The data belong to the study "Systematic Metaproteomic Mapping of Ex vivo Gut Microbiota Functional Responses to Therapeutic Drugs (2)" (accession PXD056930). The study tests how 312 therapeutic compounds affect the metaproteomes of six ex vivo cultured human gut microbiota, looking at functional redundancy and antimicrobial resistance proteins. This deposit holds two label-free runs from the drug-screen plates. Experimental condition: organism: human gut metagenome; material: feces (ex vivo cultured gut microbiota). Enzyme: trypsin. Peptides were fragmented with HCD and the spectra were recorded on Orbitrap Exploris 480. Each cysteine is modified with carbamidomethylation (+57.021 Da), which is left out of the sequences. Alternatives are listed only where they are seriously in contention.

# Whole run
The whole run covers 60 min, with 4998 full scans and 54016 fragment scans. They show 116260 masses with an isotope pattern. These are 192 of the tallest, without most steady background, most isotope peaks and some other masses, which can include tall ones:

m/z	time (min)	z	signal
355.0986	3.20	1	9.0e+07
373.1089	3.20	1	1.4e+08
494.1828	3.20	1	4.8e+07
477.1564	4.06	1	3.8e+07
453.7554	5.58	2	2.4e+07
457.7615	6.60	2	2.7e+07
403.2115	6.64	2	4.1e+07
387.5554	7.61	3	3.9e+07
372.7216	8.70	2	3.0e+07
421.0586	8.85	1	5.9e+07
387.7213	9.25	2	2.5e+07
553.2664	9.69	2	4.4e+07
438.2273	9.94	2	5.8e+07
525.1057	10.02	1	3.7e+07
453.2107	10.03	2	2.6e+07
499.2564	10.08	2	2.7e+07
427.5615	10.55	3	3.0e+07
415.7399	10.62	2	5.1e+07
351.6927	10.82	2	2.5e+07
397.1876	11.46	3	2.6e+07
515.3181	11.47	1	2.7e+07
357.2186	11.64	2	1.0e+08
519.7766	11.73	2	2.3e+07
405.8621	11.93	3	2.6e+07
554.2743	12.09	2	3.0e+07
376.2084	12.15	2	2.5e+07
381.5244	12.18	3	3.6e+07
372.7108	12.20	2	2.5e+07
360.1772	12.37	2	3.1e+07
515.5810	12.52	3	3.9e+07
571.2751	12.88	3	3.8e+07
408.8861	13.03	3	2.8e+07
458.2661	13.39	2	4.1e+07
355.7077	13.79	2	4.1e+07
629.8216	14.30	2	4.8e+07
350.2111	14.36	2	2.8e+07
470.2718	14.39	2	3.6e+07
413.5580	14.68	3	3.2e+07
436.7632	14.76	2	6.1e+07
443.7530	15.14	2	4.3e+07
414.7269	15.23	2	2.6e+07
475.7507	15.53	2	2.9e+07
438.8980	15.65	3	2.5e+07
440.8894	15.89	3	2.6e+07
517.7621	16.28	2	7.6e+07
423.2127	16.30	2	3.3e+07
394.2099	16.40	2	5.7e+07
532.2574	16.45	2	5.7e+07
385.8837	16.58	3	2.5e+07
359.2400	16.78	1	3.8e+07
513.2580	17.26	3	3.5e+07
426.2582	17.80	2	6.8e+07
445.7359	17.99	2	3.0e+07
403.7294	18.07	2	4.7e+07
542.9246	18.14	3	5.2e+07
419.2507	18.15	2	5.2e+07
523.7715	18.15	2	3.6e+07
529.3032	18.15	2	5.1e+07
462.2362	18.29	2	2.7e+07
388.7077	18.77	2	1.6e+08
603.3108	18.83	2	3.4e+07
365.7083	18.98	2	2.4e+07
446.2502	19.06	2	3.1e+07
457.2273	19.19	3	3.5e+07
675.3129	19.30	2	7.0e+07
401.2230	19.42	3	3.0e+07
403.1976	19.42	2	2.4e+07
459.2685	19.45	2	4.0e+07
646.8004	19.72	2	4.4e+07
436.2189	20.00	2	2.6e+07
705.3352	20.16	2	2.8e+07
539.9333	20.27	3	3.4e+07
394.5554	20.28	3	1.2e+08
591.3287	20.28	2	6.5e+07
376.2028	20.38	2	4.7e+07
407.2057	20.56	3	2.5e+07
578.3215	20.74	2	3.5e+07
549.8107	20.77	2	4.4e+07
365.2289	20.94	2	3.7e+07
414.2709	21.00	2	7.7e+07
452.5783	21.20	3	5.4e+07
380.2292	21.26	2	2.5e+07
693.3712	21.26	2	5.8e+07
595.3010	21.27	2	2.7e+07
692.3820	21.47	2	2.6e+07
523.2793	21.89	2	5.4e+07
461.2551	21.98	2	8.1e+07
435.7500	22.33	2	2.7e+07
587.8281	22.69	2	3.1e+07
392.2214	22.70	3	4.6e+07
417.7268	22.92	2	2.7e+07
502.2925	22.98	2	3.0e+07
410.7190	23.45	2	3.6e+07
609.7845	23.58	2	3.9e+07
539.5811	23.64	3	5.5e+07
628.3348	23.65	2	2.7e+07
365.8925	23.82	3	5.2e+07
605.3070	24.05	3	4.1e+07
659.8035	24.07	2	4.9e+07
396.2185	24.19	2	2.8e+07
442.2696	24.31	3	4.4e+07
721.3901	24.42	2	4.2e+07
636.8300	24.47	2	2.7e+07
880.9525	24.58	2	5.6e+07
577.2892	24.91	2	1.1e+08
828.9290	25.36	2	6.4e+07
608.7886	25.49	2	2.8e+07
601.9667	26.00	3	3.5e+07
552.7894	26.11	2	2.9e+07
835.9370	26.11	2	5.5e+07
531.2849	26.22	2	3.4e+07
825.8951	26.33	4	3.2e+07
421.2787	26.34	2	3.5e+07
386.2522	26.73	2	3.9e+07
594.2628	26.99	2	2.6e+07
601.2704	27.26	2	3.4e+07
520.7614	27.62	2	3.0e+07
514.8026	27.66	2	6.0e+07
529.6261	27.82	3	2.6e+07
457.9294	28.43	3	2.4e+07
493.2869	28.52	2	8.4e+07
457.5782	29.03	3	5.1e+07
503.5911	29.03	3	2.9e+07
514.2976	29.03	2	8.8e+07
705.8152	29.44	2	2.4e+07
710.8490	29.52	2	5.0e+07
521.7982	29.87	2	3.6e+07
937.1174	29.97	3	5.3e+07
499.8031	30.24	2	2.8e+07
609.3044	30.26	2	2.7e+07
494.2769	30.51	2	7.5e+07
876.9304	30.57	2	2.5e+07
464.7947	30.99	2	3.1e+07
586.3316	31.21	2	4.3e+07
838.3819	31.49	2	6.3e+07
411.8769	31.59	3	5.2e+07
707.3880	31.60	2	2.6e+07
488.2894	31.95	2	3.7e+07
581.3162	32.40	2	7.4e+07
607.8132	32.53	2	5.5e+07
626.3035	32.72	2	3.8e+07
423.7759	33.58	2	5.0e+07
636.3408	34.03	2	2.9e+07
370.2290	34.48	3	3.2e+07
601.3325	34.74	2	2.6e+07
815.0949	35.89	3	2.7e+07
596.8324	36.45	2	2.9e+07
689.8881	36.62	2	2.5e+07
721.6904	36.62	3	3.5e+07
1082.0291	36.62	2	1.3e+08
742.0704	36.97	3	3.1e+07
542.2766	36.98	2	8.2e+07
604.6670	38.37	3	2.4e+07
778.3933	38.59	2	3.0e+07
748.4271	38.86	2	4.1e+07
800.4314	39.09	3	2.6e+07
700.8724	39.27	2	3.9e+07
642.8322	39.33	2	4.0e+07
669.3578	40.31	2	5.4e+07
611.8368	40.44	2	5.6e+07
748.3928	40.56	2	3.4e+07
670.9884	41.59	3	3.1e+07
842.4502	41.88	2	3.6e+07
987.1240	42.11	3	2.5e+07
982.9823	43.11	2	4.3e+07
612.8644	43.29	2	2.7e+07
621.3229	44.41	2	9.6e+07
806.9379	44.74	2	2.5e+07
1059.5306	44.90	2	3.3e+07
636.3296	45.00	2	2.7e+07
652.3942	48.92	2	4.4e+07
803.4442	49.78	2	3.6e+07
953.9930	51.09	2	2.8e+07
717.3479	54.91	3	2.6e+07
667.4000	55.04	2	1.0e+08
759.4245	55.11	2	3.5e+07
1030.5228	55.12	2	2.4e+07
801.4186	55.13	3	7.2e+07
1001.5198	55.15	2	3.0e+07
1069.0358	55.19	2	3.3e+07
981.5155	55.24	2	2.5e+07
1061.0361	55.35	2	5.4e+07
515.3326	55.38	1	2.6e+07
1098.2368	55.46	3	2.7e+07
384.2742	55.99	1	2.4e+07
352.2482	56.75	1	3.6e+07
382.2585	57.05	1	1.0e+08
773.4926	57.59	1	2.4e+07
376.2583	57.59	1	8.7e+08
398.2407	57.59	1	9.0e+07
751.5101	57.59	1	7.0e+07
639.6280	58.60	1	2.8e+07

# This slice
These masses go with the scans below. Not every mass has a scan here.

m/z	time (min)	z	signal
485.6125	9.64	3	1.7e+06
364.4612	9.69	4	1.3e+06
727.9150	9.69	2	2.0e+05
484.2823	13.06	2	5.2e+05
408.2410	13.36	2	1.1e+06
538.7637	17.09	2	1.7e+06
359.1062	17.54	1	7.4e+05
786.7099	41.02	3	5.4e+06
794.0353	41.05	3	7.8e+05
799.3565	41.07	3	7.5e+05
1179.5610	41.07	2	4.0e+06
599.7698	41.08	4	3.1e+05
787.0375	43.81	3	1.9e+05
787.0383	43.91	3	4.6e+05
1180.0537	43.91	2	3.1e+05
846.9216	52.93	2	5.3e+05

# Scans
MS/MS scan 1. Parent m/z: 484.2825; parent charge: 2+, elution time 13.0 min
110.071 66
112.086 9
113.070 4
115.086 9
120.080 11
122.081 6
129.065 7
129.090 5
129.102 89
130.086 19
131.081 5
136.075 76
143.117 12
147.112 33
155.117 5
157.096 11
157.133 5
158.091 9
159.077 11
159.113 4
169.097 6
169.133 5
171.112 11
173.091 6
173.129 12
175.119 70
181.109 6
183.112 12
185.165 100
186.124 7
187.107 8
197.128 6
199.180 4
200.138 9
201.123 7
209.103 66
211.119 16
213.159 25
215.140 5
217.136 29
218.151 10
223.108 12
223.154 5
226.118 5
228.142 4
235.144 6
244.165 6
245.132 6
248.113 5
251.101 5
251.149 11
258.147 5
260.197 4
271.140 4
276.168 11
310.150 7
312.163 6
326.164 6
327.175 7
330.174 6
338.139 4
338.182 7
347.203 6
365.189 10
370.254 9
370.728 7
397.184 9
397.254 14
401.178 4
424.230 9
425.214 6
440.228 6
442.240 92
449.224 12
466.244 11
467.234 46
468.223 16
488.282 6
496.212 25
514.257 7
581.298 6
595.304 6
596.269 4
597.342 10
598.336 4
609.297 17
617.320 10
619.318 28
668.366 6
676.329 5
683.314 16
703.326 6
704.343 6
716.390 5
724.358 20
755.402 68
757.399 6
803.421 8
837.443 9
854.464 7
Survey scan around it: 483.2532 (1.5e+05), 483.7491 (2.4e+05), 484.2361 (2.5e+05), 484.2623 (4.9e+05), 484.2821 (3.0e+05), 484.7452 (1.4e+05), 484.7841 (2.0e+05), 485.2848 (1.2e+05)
Assignment: LVSAAEHIK
Match probability: 99%
Labelled peaks: 110.071 -> imm. H | 129.102 -> y(1)-H2O | 130.086 -> y(1)-NH3 | 147.112 -> y(1) | 185.165 -> a(2) | 213.159 -> b(2) | 260.197 -> y(2) | 397.254 -> y(3) | 597.342 -> y(5) | 668.366 -> y(6) | 755.402 -> y(7) | 837.443 -> y(8)-NH3 | 854.464 -> y(8)

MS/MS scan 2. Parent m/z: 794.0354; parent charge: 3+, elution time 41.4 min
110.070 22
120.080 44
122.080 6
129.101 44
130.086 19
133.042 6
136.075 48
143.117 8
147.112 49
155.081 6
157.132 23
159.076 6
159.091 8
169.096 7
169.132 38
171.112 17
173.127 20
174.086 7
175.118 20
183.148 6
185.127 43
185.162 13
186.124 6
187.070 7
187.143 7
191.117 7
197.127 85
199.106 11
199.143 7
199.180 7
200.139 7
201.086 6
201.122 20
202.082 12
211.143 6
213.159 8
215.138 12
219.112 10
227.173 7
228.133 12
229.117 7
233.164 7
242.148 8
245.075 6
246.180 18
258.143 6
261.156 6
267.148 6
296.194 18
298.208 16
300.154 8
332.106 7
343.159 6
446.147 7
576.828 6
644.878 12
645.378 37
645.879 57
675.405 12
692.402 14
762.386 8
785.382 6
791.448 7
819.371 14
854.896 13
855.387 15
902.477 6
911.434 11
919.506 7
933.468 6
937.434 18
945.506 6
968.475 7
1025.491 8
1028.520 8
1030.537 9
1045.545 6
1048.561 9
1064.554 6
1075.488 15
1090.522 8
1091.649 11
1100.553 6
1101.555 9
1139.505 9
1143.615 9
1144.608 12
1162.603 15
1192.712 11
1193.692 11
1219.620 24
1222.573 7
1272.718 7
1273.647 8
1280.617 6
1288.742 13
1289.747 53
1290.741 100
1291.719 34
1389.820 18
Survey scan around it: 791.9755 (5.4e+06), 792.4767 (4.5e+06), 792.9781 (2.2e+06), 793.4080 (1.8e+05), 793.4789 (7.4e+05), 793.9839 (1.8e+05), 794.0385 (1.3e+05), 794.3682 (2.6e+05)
Assignment: NSEDLIAATSDCGSYVALSSAVK + a sodium ion in place of a proton (+21.982 Da) (site open)
Match probability: 40%
Labelled peaks: 129.101 -> y(1)-H2O | 130.086 -> y(1)-NH3 | 133.042 -> imm. C(cam) | 136.075 -> imm. Y | 147.112 -> y(1) | 174.086 -> a(2) | 202.082 -> b(2) | 246.180 -> y(2) | 446.147 -> b(4) | 675.405 -> y(7) | 819.371 -> y(16) 2+ | 854.896 -> y(17) 2+ | 911.434 -> y(18) 2+ | 1025.491 -> y(20) 2+ | 1064.554 -> y(11)-NH3

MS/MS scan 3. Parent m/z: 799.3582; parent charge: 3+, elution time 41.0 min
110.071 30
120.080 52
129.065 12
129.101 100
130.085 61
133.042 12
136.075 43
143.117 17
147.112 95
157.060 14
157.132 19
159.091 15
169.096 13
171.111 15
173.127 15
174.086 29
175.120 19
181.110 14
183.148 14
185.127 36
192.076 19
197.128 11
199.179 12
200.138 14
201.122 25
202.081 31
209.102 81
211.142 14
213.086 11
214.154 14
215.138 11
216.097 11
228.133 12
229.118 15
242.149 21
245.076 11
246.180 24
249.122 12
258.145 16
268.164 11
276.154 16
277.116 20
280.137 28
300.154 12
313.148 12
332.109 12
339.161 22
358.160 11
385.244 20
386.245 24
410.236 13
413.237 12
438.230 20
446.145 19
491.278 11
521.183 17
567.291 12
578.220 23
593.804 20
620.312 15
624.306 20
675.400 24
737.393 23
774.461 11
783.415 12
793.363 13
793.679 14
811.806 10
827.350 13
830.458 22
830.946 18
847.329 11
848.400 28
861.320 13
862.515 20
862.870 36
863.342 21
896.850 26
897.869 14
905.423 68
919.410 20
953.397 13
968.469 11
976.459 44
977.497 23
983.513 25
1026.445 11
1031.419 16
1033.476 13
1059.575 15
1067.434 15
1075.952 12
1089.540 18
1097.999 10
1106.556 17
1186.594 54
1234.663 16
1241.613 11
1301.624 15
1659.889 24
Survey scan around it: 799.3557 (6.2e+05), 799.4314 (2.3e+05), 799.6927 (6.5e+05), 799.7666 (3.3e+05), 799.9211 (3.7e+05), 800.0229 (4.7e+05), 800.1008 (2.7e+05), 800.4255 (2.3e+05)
Assignment: NSEDLIAATSDCGSYVALSSAVK and a calcium ion in place of two protons (+37.947 Da), position not fixed by the fragments
Match probability: 90%
Labelled peaks: 129.101 -> y(1)-H2O | 130.085 -> y(1)-NH3 | 133.042 -> imm. C(cam) | 136.075 -> imm. Y | 147.112 -> y(1) | 174.086 -> a(2) | 202.081 -> b(2) | 246.180 -> y(2) | 258.145 -> internal SAV | 332.109 -> internal SED | 358.160 -> internal EDL | 386.245 -> y(4)-H2O | 413.237 -> internal DLIA | 446.145 -> b(4) | 491.278 -> y(5) | 675.400 -> y(7) | 774.461 -> y(8) | 793.363 -> p-H2O 3+ | 793.679 -> p-NH3 3+ | 827.350 -> y(16) 2+ | 862.870 -> y(17) 2+ | 919.410 -> y(18) 2+ | 1033.476 -> y(20) 2+ | 1097.999 -> y(21) 2+ | 1241.613 -> y(12)

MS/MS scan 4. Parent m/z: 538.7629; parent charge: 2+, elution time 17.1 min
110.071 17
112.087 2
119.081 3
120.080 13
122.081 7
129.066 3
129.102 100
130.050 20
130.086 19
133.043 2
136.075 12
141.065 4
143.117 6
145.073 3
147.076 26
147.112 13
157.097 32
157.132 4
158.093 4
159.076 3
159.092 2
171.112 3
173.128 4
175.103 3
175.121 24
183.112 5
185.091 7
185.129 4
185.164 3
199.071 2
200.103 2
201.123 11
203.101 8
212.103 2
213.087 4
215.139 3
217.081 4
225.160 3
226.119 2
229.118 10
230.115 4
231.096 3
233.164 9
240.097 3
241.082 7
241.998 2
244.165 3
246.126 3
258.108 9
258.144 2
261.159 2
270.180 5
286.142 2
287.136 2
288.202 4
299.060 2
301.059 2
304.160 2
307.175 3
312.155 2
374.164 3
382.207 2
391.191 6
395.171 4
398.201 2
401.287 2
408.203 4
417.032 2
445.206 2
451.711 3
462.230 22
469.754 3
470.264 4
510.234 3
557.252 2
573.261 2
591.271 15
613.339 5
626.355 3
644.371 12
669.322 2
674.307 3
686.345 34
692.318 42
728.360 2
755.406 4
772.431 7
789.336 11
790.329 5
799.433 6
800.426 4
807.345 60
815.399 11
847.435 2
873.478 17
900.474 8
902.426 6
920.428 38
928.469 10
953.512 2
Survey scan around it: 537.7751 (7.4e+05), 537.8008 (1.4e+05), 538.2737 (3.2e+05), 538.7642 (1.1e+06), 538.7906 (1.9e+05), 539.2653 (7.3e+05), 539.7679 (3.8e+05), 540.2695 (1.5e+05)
Assignment: GVLDTEASER
Match probability: 99%
Labelled peaks: 112.087 -> imm. R-NH3 | 129.102 -> a(2) | 141.065 -> internal AS-H2O | 157.097 -> b(2) | 158.093 -> y(1)-NH3 | 159.076 -> internal AS | 199.071 -> internal DT-H2O | 201.123 -> internal LD-CO | 203.101 -> internal TE-CO | 213.087 -> internal TE-H2O | 217.081 -> internal DT | 229.118 -> internal LD | 231.096 -> internal TE | 270.180 -> b(3) | 287.136 -> y(2)-NH3 | 304.160 -> y(2) | 374.164 -> y(3)-NH3 | 391.191 -> y(3) | 395.171 -> y(7)-H2O 2+ | 445.206 -> y(4)-NH3 | 451.711 -> y(8)-H2O 2+ | 462.230 -> y(4) | 573.261 -> y(5)-H2O | 591.271 -> y(5) | 674.307 -> y(6)-H2O | 692.318 -> y(6) | 789.336 -> y(7)-H2O | 807.345 -> y(7) | 920.428 -> y(8)

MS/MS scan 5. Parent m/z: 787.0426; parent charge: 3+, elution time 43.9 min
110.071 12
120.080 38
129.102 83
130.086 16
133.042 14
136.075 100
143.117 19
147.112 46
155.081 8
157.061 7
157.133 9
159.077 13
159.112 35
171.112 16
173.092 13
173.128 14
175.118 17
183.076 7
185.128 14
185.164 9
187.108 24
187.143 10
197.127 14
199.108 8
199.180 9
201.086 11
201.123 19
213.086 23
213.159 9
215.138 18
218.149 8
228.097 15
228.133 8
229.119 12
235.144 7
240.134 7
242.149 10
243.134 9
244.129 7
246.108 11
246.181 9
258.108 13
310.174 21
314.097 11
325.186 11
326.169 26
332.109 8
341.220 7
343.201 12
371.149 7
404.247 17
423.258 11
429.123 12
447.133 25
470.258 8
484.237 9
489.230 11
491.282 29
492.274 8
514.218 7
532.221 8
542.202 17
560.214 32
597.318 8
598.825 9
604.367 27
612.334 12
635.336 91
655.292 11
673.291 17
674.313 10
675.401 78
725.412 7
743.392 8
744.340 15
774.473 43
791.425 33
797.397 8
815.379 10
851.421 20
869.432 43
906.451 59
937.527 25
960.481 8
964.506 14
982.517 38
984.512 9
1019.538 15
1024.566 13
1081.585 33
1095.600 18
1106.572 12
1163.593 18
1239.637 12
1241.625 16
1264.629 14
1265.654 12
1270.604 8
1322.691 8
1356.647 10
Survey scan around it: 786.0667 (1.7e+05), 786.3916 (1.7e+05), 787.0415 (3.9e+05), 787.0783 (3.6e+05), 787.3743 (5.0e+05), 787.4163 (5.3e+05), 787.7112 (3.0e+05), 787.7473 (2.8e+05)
Compared with scan 3, this peptide measures about 36.95 Da lighter. Recurring here: that scan's y(1), y(2), y(5), y(7), y(8) and y(12).
Assignment: N[+0.9840]SEDLIAATSDCGSYVALSSAVK
Match probability: 98%
Labelled peaks: 129.102 -> y(1)-H2O | 130.086 -> y(1)-NH3 | 133.042 -> imm. C(cam) | 136.075 -> imm. Y | 147.112 -> y(1) | 159.112 -> y(3) 2+ | 228.097 -> internal SSA-H2O | 244.129 -> internal AAT | 246.108 -> internal SSA | 246.181 -> y(2) | 314.097 -> b(3)-H2O | 332.109 -> b(3) | 404.247 -> y(4) | 429.123 -> b(4)-H2O | 447.133 -> b(4) | 491.282 -> y(5) | 532.221 -> a(5) | 542.202 -> b(5)-H2O | 560.214 -> b(5) | 604.367 -> y(6) | 655.292 -> b(6)-H2O | 673.291 -> b(6) | 675.401 -> y(7) | 744.340 -> b(7) | 774.473 -> y(8) | 815.379 -> b(8) | 937.527 -> y(9) | 1024.566 -> y(10) | 1081.585 -> y(11) | 1241.625 -> y(12) | 1356.647 -> y(13)

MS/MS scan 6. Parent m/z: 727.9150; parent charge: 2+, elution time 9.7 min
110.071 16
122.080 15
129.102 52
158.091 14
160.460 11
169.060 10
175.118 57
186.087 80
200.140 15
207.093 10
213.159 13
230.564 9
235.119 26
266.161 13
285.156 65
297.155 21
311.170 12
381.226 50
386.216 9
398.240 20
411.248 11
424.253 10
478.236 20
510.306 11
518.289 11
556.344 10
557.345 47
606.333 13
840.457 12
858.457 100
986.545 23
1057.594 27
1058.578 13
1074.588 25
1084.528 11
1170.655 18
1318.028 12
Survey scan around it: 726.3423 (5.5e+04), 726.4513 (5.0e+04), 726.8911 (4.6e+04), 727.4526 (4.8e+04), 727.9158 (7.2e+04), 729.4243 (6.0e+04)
Assignment: GQVLAKPGSVHPHK
Match probability: 99%
Labelled peaks: 110.071 -> imm. H | 129.102 -> y(1)-H2O | 158.091 -> a(2) | 169.060 -> b(2)-NH3 | 186.087 -> b(2) | 200.140 -> internal AK | 213.159 -> internal VL | 235.119 -> internal HP | 266.161 -> y(2)-H2O | 285.156 -> b(3) | 381.226 -> y(3) | 398.240 -> b(4) | 518.289 -> y(4) | 840.457 -> y(8)-H2O | 858.457 -> y(8) | 986.545 -> y(9) | 1057.594 -> y(10) | 1074.588 -> b(11) | 1170.655 -> y(11)

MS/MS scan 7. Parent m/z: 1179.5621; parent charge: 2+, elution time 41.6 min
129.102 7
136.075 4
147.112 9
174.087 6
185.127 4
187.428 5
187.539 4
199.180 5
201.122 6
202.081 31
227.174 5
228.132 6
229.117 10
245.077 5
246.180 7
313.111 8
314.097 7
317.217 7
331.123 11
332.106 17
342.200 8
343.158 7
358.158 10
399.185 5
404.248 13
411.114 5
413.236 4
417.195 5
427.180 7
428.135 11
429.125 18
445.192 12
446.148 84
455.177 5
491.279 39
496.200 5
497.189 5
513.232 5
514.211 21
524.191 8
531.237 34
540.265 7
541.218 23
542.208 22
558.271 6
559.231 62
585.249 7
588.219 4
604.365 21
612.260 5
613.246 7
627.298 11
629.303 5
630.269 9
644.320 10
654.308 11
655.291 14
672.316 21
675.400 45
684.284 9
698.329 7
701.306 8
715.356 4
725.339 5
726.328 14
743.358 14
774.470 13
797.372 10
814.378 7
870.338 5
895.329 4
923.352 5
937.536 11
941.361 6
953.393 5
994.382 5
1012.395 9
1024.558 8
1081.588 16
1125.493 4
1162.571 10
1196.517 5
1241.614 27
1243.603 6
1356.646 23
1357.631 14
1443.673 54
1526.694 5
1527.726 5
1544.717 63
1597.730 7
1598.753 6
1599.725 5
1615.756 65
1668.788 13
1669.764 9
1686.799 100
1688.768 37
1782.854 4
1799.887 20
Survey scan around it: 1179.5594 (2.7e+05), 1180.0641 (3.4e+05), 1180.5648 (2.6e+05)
Compared with scan 5, this peptide measures about 1.00 Da lighter. The peaks in common include scan 5's y(6), y(7), y(8), y(9), y(10), y(11), y(12) and y(13). Moved by the same mass: scan 5's b(4) to 446.148, b(7) to 743.358.
Assignment: NSEDLIAATSDCGSYVALSSAVK
Match probability: 99%
Labelled peaks: 129.102 -> y(1)-H2O | 136.075 -> imm. Y | 147.112 -> y(1) | 174.087 -> a(2) | 185.127 -> internal IA | 199.180 -> internal LI-CO | 201.122 -> internal LS | 202.081 -> b(2) | 227.174 -> internal LI | 229.117 -> internal DL | 245.077 -> internal ED | 246.180 -> y(2) | 313.111 -> b(3)-H2O | 314.097 -> b(3)-NH3 | 317.217 -> y(3) | 331.123 -> b(3) | 332.106 -> internal SED | 342.200 -> internal DLI | 358.158 -> internal EDL | 404.248 -> y(4) | 413.236 -> internal DLIA | 428.135 -> b(4)-H2O | 429.125 -> b(4)-NH3 | 445.192 -> internal SEDL | 446.148 -> b(4) | 491.279 -> y(5) | 531.237 -> a(5) | 541.218 -> b(5)-H2O | 542.208 -> b(5)-NH3 | 559.231 -> b(5) | 604.365 -> y(6) | 644.320 -> a(6) | 654.308 -> b(6)-H2O | 655.291 -> b(6)-NH3 | 672.316 -> b(6) | 675.400 -> y(7) | 715.356 -> a(7) | 725.339 -> b(7)-H2O | 726.328 -> b(7)-NH3 | 743.358 -> b(7) | 774.470 -> y(8) | 797.372 -> b(8)-NH3 | 937.536 -> y(9) | 1024.558 -> y(10) | 1081.588 -> y(11) | 1241.614 -> y(12) | 1356.646 -> y(13) | 1443.673 -> y(14) | 1526.694 -> y(15)-H2O | 1544.717 -> y(15) | 1597.730 -> y(16)-H2O | 1615.756 -> y(16) | 1668.788 -> y(17)-H2O | 1669.764 -> y(17)-NH3 | 1686.799 -> y(17) | 1782.854 -> y(18)-NH3 | 1799.887 -> y(18)

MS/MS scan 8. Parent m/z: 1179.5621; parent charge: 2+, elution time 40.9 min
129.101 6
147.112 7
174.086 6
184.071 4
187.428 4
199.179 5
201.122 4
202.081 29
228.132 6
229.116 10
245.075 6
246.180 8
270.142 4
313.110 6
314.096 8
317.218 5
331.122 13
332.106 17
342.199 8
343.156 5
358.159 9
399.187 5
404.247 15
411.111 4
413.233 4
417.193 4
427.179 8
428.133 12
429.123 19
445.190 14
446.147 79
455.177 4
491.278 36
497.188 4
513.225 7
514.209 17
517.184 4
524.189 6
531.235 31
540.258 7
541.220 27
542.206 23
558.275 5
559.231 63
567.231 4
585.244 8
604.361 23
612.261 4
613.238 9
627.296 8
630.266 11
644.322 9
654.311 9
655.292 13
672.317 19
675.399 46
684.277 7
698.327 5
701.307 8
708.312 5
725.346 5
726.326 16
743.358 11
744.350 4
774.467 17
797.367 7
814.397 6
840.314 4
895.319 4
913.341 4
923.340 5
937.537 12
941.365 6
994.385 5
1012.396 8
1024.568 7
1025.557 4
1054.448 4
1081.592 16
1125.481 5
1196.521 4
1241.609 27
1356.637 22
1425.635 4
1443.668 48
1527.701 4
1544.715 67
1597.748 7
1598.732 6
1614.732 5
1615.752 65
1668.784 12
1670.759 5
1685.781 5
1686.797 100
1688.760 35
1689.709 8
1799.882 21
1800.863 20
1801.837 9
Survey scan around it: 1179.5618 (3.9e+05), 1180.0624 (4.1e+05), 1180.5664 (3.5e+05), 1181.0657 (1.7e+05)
Same precursor as scan 7. Recurring here: that scan's y(11), y(12), y(13), y(14), y(15), y(16), y(17) and y(18).
Assignment: NSEDLIAATSDCGSYVALSSAVK
Match probability: 99%
Labelled peaks: 129.101 -> y(1)-H2O | 147.112 -> y(1) | 174.086 -> a(2) | 184.071 -> b(2)-H2O | 201.122 -> internal LS | 202.081 -> b(2) | 229.116 -> internal DL | 245.075 -> internal ED | 246.180 -> y(2) | 313.110 -> b(3)-H2O | 314.096 -> b(3)-NH3 | 317.218 -> y(3) | 331.122 -> b(3) | 332.106 -> internal SED | 342.199 -> internal DLI | 358.159 -> internal EDL | 404.247 -> y(4) | 428.133 -> b(4)-H2O | 429.123 -> b(4)-NH3 | 445.190 -> internal SEDL | 446.147 -> b(4) | 491.278 -> y(5) | 531.235 -> a(5) | 541.220 -> b(5)-H2O | 542.206 -> b(5)-NH3 | 559.231 -> b(5) | 604.361 -> y(6) | 644.322 -> a(6) | 654.311 -> b(6)-H2O | 655.292 -> b(6)-NH3 | 672.317 -> b(6) | 675.399 -> y(7) | 725.346 -> b(7)-H2O | 726.326 -> b(7)-NH3 | 743.358 -> b(7) | 774.467 -> y(8) | 797.367 -> b(8)-NH3 | 814.397 -> b(8) | 937.537 -> y(9) | 1024.568 -> y(10) | 1081.592 -> y(11) | 1241.609 -> y(12) | 1356.637 -> y(13) | 1443.668 -> y(14) | 1527.701 -> y(15)-NH3 | 1544.715 -> y(15) | 1597.748 -> y(16)-H2O | 1598.732 -> y(16)-NH3 | 1615.752 -> y(16) | 1668.784 -> y(17)-H2O | 1686.797 -> y(17) | 1799.882 -> y(18)

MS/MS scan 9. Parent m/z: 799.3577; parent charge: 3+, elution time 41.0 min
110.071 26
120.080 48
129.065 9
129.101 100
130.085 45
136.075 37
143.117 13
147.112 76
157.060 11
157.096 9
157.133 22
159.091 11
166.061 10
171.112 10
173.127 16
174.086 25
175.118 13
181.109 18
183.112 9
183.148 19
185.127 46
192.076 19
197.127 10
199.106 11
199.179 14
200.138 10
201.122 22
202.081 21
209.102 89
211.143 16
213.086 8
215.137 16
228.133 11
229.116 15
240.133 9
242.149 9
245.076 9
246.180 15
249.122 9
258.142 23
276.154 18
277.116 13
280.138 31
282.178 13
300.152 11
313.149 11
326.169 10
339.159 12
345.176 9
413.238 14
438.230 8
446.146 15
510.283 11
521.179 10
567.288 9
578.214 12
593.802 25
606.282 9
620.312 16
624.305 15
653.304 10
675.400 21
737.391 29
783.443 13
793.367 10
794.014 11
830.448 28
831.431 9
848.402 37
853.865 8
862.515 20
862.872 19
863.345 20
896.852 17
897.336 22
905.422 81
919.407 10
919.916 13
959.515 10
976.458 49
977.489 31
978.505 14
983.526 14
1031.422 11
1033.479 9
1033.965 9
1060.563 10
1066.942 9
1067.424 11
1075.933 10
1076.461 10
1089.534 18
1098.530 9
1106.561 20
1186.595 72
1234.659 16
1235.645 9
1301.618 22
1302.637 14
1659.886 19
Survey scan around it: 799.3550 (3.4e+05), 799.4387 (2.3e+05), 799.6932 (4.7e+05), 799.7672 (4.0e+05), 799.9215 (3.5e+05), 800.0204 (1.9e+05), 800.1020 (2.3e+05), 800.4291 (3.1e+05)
Assignment: NSEDLIAATSDCGSYVALSSAVK + a calcium ion in place of two protons (+37.947 Da) (site open)
Match probability: 40%
Labelled peaks: 129.101 -> y(1)-H2O | 130.085 -> y(1)-NH3 | 136.075 -> imm. Y | 147.112 -> y(1) | 174.086 -> a(2) | 202.081 -> b(2) | 246.180 -> y(2) | 446.146 -> b(4) | 675.400 -> y(7) | 853.865 -> y(17)-H2O 2+ | 862.872 -> y(17) 2+ | 919.407 -> y(18) 2+ | 919.916 -> y(18) 2+ isotope

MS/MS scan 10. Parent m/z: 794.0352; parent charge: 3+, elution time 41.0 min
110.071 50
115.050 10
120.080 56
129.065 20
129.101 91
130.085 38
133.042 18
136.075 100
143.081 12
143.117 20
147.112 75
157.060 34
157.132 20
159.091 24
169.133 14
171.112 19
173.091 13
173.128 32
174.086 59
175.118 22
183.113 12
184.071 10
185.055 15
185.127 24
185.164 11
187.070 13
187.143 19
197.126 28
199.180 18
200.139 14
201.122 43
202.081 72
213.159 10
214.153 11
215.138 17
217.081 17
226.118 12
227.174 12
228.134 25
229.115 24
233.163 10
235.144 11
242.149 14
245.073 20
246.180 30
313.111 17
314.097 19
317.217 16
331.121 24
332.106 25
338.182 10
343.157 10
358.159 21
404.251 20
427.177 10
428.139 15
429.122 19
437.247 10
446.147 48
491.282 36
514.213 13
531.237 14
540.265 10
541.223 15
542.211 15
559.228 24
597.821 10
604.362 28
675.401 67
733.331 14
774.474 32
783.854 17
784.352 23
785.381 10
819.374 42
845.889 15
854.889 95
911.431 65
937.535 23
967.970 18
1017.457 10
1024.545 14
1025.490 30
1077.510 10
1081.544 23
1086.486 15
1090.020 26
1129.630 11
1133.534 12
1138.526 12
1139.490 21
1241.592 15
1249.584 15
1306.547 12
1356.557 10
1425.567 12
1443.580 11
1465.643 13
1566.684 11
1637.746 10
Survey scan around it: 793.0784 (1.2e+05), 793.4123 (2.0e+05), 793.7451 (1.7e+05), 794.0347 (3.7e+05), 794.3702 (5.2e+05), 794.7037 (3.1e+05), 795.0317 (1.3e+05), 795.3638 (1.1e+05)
Compared with scan 7, the neutral mass is about 21.97 Da heavier. Recurring here: scan 7's y(2), y(3), y(4), y(5), y(6), y(7), y(8) and y(9). Moved by the same mass: that scan's y(14) to 1465.643, y(15) to 1566.684, y(16) to 1637.746.
Assignment: NSEDLIAATSDCGSYVALSSAVK + a sodium ion in place of a proton (+21.982 Da) (site open)
Match probability: 90%
Labelled peaks: 129.101 -> y(1)-H2O | 130.085 -> y(1)-NH3 | 133.042 -> imm. C(cam) | 136.075 -> imm. Y | 143.081 -> internal AA | 143.117 -> internal VA-CO | 147.112 -> y(1) | 157.132 -> internal IA-CO | 171.112 -> internal VA | 173.091 -> internal AT | 173.128 -> internal LS-CO | 174.086 -> a(2) | 183.113 -> internal LS-H2O | 184.071 -> b(2)-H2O | 185.055 -> b(2)-NH3 | 185.127 -> internal IA | 199.180 -> internal LI-CO | 201.122 -> internal LS | 202.081 -> b(2) | 217.081 -> internal SE | 227.174 -> internal LI | 229.115 -> internal DL | 246.180 -> y(2) | 313.111 -> b(3)-H2O | 314.097 -> b(3)-NH3 | 317.217 -> y(3) | 331.121 -> b(3) | 332.106 -> internal SED | 358.159 -> internal EDL | 404.251 -> y(4) | 428.139 -> b(4)-H2O | 429.122 -> b(4)-NH3 | 446.147 -> b(4) | 491.282 -> y(5) | 531.237 -> a(5) | 541.223 -> b(5)-H2O | 542.211 -> b(5)-NH3 | 559.228 -> b(5) | 604.362 -> y(6) | 675.401 -> y(7) | 733.331 -> y(14) 2+ | 774.474 -> y(8) | 783.854 -> y(15) 2+ | 784.352 -> y(15) 2+ isotope | 819.374 -> y(16) 2+ | 845.889 -> y(17)-H2O 2+ | 854.889 -> y(17) 2+ | 911.431 -> y(18) 2+ | 937.535 -> y(9) | 967.970 -> y(19) 2+ | 1025.490 -> y(20) 2+ | 1090.020 -> y(21) 2+ | 1133.534 -> y(22) 2+ | 1139.490 -> b(11) | 1356.557 -> b(13) | 1425.567 -> b(14)-H2O | 1443.580 -> b(14) | 1465.643 -> y(14) | 1566.684 -> y(15) | 1637.746 -> y(16)

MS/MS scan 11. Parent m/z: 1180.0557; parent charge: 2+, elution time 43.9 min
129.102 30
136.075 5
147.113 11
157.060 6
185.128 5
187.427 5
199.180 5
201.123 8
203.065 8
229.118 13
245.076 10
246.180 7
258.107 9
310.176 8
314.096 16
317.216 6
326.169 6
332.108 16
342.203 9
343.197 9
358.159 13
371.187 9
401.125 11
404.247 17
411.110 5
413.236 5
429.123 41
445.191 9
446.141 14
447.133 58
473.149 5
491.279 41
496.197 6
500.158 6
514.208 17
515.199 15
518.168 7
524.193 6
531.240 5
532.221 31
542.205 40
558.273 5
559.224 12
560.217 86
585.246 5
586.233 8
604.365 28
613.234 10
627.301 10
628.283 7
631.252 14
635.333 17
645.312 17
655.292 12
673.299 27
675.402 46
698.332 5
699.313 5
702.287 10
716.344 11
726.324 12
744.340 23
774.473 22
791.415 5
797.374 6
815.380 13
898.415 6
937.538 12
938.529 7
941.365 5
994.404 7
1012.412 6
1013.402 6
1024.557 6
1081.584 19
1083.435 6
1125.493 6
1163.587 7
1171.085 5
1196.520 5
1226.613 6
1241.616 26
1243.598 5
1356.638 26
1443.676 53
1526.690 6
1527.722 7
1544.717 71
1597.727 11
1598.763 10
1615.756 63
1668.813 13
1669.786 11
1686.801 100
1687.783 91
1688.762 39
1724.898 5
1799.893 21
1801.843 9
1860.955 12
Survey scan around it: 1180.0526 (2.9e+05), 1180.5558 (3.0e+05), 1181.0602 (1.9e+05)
Same neutral mass as scan 5, at another charge and at about the same time. The peaks in common include scan 5's y(6), y(7), y(8), y(9), y(10), y(11), y(12) and y(13).
Assignment: N[+0.9840]SEDLIAATSDCGSYVALSSAVK
Match probability: 99%
Labelled peaks: 129.102 -> y(1)-H2O | 136.075 -> imm. Y | 147.113 -> y(1) | 185.128 -> internal IA | 201.123 -> internal LS | 203.065 -> b(2) | 229.118 -> internal DL | 245.076 -> internal ED | 246.180 -> y(2) | 314.096 -> b(3)-H2O | 317.216 -> y(3) | 332.108 -> b(3) | 342.203 -> internal DLI | 358.159 -> internal EDL | 404.247 -> y(4) | 413.236 -> internal DLIA | 429.123 -> b(4)-H2O | 445.191 -> internal SEDL | 447.133 -> b(4) | 491.279 -> y(5) | 532.221 -> a(5) | 542.205 -> b(5)-H2O | 560.217 -> b(5) | 604.365 -> y(6) | 655.292 -> b(6)-H2O | 673.299 -> b(6) | 675.402 -> y(7) | 716.344 -> a(7) | 726.324 -> b(7)-H2O | 744.340 -> b(7) | 774.473 -> y(8) | 797.374 -> b(8)-H2O | 815.380 -> b(8) | 898.415 -> b(9)-H2O | 937.538 -> y(9) | 1024.557 -> y(10) | 1081.584 -> y(11) | 1241.616 -> y(12) | 1356.638 -> y(13) | 1443.676 -> y(14) | 1526.690 -> y(15)-H2O | 1544.717 -> y(15) | 1597.727 -> y(16)-H2O | 1615.756 -> y(16) | 1669.786 -> y(17)-NH3 | 1686.801 -> y(17) | 1799.893 -> y(18)

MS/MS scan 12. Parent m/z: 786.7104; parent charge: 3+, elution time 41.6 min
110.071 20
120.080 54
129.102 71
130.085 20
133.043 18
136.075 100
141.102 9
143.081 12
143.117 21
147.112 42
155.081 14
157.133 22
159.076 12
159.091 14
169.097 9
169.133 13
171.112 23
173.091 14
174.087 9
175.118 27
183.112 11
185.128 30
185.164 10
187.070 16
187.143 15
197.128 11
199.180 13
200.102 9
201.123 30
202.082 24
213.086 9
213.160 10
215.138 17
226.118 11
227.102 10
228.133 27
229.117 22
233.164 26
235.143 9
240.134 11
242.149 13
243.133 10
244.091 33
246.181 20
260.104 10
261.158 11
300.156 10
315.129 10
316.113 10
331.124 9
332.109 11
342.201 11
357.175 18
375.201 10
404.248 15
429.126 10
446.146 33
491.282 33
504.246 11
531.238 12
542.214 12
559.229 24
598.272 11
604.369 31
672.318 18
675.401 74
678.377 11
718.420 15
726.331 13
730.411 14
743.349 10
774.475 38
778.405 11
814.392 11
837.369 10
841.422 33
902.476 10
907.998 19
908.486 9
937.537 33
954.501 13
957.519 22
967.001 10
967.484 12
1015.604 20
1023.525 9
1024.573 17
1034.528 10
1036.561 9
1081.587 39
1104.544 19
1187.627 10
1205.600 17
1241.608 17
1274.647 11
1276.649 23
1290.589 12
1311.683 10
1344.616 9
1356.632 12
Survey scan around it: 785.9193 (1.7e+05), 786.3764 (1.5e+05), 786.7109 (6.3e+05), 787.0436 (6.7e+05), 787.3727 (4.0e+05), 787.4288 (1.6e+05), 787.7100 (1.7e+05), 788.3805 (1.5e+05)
The same neutral mass as scan 7, in a different charge state and at about the same time. Recurring here: scan 7's y(6), y(7), y(8), y(9), y(10), y(11), y(12) and y(13).
Assignment: NSEDLIAATSDCGSYVALSSAVK
Match probability: 99%
Labelled peaks: 129.102 -> y(1)-H2O | 130.085 -> y(1)-NH3 | 133.043 -> imm. C(cam) | 136.075 -> imm. Y | 147.112 -> y(1) | 174.087 -> a(2) | 202.082 -> b(2) | 246.181 -> y(2) | 331.124 -> b(3) | 332.109 -> internal SED | 342.201 -> internal DLI | 404.248 -> y(4) | 429.126 -> b(4)-NH3 | 446.146 -> b(4) | 491.282 -> y(5) | 531.238 -> a(5) | 542.214 -> b(5)-NH3 | 559.229 -> b(5) | 604.369 -> y(6) | 672.318 -> b(6) | 675.401 -> y(7) | 726.331 -> b(7)-NH3 | 743.349 -> b(7) | 774.475 -> y(8) | 814.392 -> b(8) | 937.537 -> y(9) | 1024.573 -> y(10) | 1081.587 -> y(11) | 1241.608 -> y(12) | 1356.632 -> y(13)

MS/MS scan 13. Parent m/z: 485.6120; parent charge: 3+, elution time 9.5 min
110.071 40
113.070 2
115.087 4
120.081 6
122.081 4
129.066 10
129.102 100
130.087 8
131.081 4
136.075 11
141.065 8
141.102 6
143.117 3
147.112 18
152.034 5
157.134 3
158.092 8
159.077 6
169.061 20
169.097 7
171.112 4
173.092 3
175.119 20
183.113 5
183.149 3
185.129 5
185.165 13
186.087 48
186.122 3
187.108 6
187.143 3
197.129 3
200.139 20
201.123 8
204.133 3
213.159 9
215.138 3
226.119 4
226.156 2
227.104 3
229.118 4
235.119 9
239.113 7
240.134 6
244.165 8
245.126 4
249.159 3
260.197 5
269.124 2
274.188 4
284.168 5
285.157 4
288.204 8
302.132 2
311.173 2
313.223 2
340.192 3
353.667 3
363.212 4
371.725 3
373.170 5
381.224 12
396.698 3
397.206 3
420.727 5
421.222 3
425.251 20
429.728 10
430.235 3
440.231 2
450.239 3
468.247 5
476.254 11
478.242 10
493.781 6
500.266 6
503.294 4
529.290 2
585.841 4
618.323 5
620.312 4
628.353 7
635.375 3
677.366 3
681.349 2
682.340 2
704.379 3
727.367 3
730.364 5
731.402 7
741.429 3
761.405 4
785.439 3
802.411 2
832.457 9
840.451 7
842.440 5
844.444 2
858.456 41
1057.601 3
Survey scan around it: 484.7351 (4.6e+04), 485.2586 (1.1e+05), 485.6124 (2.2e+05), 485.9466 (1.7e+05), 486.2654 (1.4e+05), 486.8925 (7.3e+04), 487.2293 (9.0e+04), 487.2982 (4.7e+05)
The same neutral mass as scan 6, in a different charge state and at about the same time. Recurring here: that scan's b(2), b(3), y(3), y(8) and y(10).
Assignment: GQVLAKPGSVHPHK
Match probability: 99%
Labelled peaks: 110.071 -> imm. H | 129.102 -> y(1)-H2O | 130.087 -> y(1)-NH3 | 147.112 -> y(1) | 158.092 -> a(2) | 169.061 -> b(2)-NH3 | 186.087 -> b(2) | 284.168 -> y(2) | 285.157 -> b(3) | 313.223 -> internal LAK | 363.212 -> y(3)-H2O | 381.224 -> y(3) | 420.727 -> y(8)-H2O 2+ | 421.222 -> y(8)-NH3 2+ | 429.728 -> y(8) 2+ | 478.242 -> internal PGSVH | 493.781 -> y(9) 2+ | 585.841 -> y(11) 2+ | 635.375 -> y(12) 2+ | 704.379 -> y(6) | 761.405 -> y(7) | 840.451 -> y(8)-H2O | 858.456 -> y(8) | 1057.601 -> y(10)
Likely interfering peptide: HTIDTVAGR [z=2] - 175.119 -> y(1) | 239.113 -> b(2) | 503.294 -> y(5) | 618.323 -> y(6) | 731.402 -> y(7) | 832.457 -> y(8)

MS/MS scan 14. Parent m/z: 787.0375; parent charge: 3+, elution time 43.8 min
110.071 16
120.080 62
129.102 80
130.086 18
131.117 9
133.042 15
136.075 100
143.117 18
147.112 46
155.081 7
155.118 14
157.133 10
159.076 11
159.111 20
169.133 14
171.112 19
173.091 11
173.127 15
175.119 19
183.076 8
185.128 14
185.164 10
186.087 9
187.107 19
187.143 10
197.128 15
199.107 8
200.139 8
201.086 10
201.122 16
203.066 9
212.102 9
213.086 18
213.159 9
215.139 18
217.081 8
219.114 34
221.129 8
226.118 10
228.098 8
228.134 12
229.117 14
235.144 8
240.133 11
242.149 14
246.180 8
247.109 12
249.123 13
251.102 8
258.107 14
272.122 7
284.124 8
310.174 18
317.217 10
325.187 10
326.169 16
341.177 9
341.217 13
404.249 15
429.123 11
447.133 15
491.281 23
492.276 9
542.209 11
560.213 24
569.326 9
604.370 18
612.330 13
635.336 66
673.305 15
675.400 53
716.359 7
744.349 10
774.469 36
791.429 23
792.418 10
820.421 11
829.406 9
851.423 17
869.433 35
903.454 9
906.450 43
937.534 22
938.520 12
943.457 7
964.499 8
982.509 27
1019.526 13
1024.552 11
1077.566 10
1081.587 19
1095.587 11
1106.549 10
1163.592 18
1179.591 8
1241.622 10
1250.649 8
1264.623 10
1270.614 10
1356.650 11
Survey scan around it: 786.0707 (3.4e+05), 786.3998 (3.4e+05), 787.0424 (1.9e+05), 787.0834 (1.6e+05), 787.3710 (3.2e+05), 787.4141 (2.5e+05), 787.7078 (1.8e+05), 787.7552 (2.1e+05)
The same neutral mass as scan 11, in a different charge state and at about the same time. Recurring here: that scan's y(6), y(7), y(8), y(9), y(10), y(11), y(12) and y(13).
Assignment: N[+0.9840]SEDLIAATSDCGSYVALSSAVK
Match probability: 98%
Labelled peaks: 129.102 -> y(1)-H2O | 130.086 -> y(1)-NH3 | 133.042 -> imm. C(cam) | 136.075 -> imm. Y | 147.112 -> y(1) | 159.111 -> y(3) 2+ | 203.066 -> b(2) | 246.180 -> y(2) | 317.217 -> y(3) | 404.249 -> y(4) | 429.123 -> b(4)-H2O | 447.133 -> b(4) | 491.281 -> y(5) | 542.209 -> b(5)-H2O | 560.213 -> b(5) | 604.370 -> y(6) | 673.305 -> b(6) | 675.400 -> y(7) | 744.349 -> b(7) | 774.469 -> y(8) | 937.534 -> y(9) | 1024.552 -> y(10) | 1081.587 -> y(11) | 1241.622 -> y(12) | 1356.650 -> y(13)

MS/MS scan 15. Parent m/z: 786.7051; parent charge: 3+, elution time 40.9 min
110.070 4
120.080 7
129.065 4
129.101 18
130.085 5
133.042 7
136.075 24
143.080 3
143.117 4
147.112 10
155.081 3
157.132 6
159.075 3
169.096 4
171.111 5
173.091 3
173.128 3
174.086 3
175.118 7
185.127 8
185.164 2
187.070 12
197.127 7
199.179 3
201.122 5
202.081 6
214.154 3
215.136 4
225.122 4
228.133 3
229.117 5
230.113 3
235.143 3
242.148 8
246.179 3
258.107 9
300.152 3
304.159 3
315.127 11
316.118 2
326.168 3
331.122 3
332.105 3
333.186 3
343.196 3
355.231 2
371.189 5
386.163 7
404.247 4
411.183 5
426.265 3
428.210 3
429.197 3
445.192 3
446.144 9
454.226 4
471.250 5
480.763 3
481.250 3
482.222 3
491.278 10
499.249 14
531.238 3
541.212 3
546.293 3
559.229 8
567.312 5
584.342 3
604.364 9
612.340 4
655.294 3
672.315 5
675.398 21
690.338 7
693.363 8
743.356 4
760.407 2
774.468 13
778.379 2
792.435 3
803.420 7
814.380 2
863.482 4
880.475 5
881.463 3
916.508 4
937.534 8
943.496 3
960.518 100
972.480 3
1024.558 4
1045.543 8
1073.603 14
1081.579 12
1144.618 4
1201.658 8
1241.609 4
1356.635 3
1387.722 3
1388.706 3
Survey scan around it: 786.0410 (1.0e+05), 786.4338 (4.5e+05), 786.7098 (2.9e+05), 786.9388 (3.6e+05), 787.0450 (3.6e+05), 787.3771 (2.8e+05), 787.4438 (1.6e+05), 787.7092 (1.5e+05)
The same precursor as scan 12. Recurring here: that scan's y(6), y(7), y(8), y(9), y(10), y(11), y(12) and y(13).
Assignment: NSEDLIAATSDCGSYVALSSAVK
Match probability: 99%
Labelled peaks: 129.101 -> y(1)-H2O | 130.085 -> y(1)-NH3 | 133.042 -> imm. C(cam) | 136.075 -> imm. Y | 147.112 -> y(1) | 174.086 -> a(2) | 202.081 -> b(2) | 246.179 -> y(2) | 331.122 -> b(3) | 332.105 -> internal SED | 404.247 -> y(4) | 445.192 -> internal SEDL | 446.144 -> b(4) | 491.278 -> y(5) | 531.238 -> a(5) | 559.229 -> b(5) | 604.364 -> y(6) | 655.294 -> b(6)-NH3 | 672.315 -> b(6) | 675.398 -> y(7) | 743.356 -> b(7) | 774.468 -> y(8) | 814.380 -> b(8) | 937.534 -> y(9) | 1024.558 -> y(10) | 1081.579 -> y(11) | 1241.609 -> y(12) | 1356.635 -> y(13)

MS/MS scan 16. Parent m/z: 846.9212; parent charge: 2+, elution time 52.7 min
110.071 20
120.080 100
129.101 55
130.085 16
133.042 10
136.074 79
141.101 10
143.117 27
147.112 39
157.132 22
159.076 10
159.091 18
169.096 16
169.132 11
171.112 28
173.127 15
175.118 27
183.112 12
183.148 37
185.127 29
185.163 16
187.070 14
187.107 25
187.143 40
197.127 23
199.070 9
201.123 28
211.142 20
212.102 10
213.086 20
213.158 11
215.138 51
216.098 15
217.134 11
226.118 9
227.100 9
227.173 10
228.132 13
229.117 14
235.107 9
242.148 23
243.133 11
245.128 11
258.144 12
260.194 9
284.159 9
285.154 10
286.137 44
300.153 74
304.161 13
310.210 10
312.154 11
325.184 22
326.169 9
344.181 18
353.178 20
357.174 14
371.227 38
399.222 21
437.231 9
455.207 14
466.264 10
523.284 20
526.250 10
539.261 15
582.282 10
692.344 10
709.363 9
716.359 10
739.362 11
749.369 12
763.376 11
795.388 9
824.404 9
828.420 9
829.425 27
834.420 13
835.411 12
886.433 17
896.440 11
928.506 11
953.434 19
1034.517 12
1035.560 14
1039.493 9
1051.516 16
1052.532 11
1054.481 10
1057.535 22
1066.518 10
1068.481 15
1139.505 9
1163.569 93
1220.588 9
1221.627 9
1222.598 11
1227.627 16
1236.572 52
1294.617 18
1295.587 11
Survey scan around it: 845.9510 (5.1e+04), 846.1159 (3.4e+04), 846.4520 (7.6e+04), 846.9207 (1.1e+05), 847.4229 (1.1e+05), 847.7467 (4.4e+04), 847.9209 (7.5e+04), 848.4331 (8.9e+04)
Assignment: LADVMPIEDAVNFMK
Match probability: 98%
Labelled peaks: 120.080 -> imm. F | 129.101 -> y(1)-H2O | 130.085 -> y(1)-NH3 | 147.112 -> y(1) | 157.132 -> a(2) | 185.127 -> b(2) | 285.154 -> internal AVN | 286.137 -> internal ADV | 300.153 -> b(3) | 371.227 -> a(4) | 399.222 -> b(4) | 455.207 -> internal PIED | 526.250 -> internal PIEDA | 539.261 -> y(4) | 692.344 -> y(6)-NH3 | 709.363 -> y(6) | 953.434 -> y(8) | 1066.518 -> y(9) | 1163.569 -> y(10) | 1294.617 -> y(11)

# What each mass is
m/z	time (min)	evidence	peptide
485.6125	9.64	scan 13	GQVLAKPGSVHPHK
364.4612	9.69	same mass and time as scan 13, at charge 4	GQVLAKPGSVHPHK
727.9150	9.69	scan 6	GQVLAKPGSVHPHK
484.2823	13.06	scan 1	LVSAAEHIK
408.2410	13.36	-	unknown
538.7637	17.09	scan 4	GVLDTEASER
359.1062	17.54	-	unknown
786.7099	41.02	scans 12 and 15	NSEDLIAATSDCGSYVALSSAVK
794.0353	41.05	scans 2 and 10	NSEDLIAATSDCGSYVALSSAVK + a sodium ion in place of a proton (+21.982 Da) (site open)
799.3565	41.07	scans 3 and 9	NSEDLIAATSDCGSYVALSSAVK with a calcium ion in place of two protons (+37.947 Da); the site is not settled
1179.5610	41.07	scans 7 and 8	NSEDLIAATSDCGSYVALSSAVK
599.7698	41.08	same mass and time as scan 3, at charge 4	NSEDLIAATSDCGSYVALSSAVK with a calcium ion in place of two protons (+37.947 Da) (unlocalised)
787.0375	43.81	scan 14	N[+0.9840]SEDLIAATSDCGSYVALSSAVK
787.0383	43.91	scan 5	N[+0.9840]SEDLIAATSDCGSYVALSSAVK
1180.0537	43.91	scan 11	N[+0.9840]SEDLIAATSDCGSYVALSSAVK
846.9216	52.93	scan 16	LADVMPIEDAVNFMK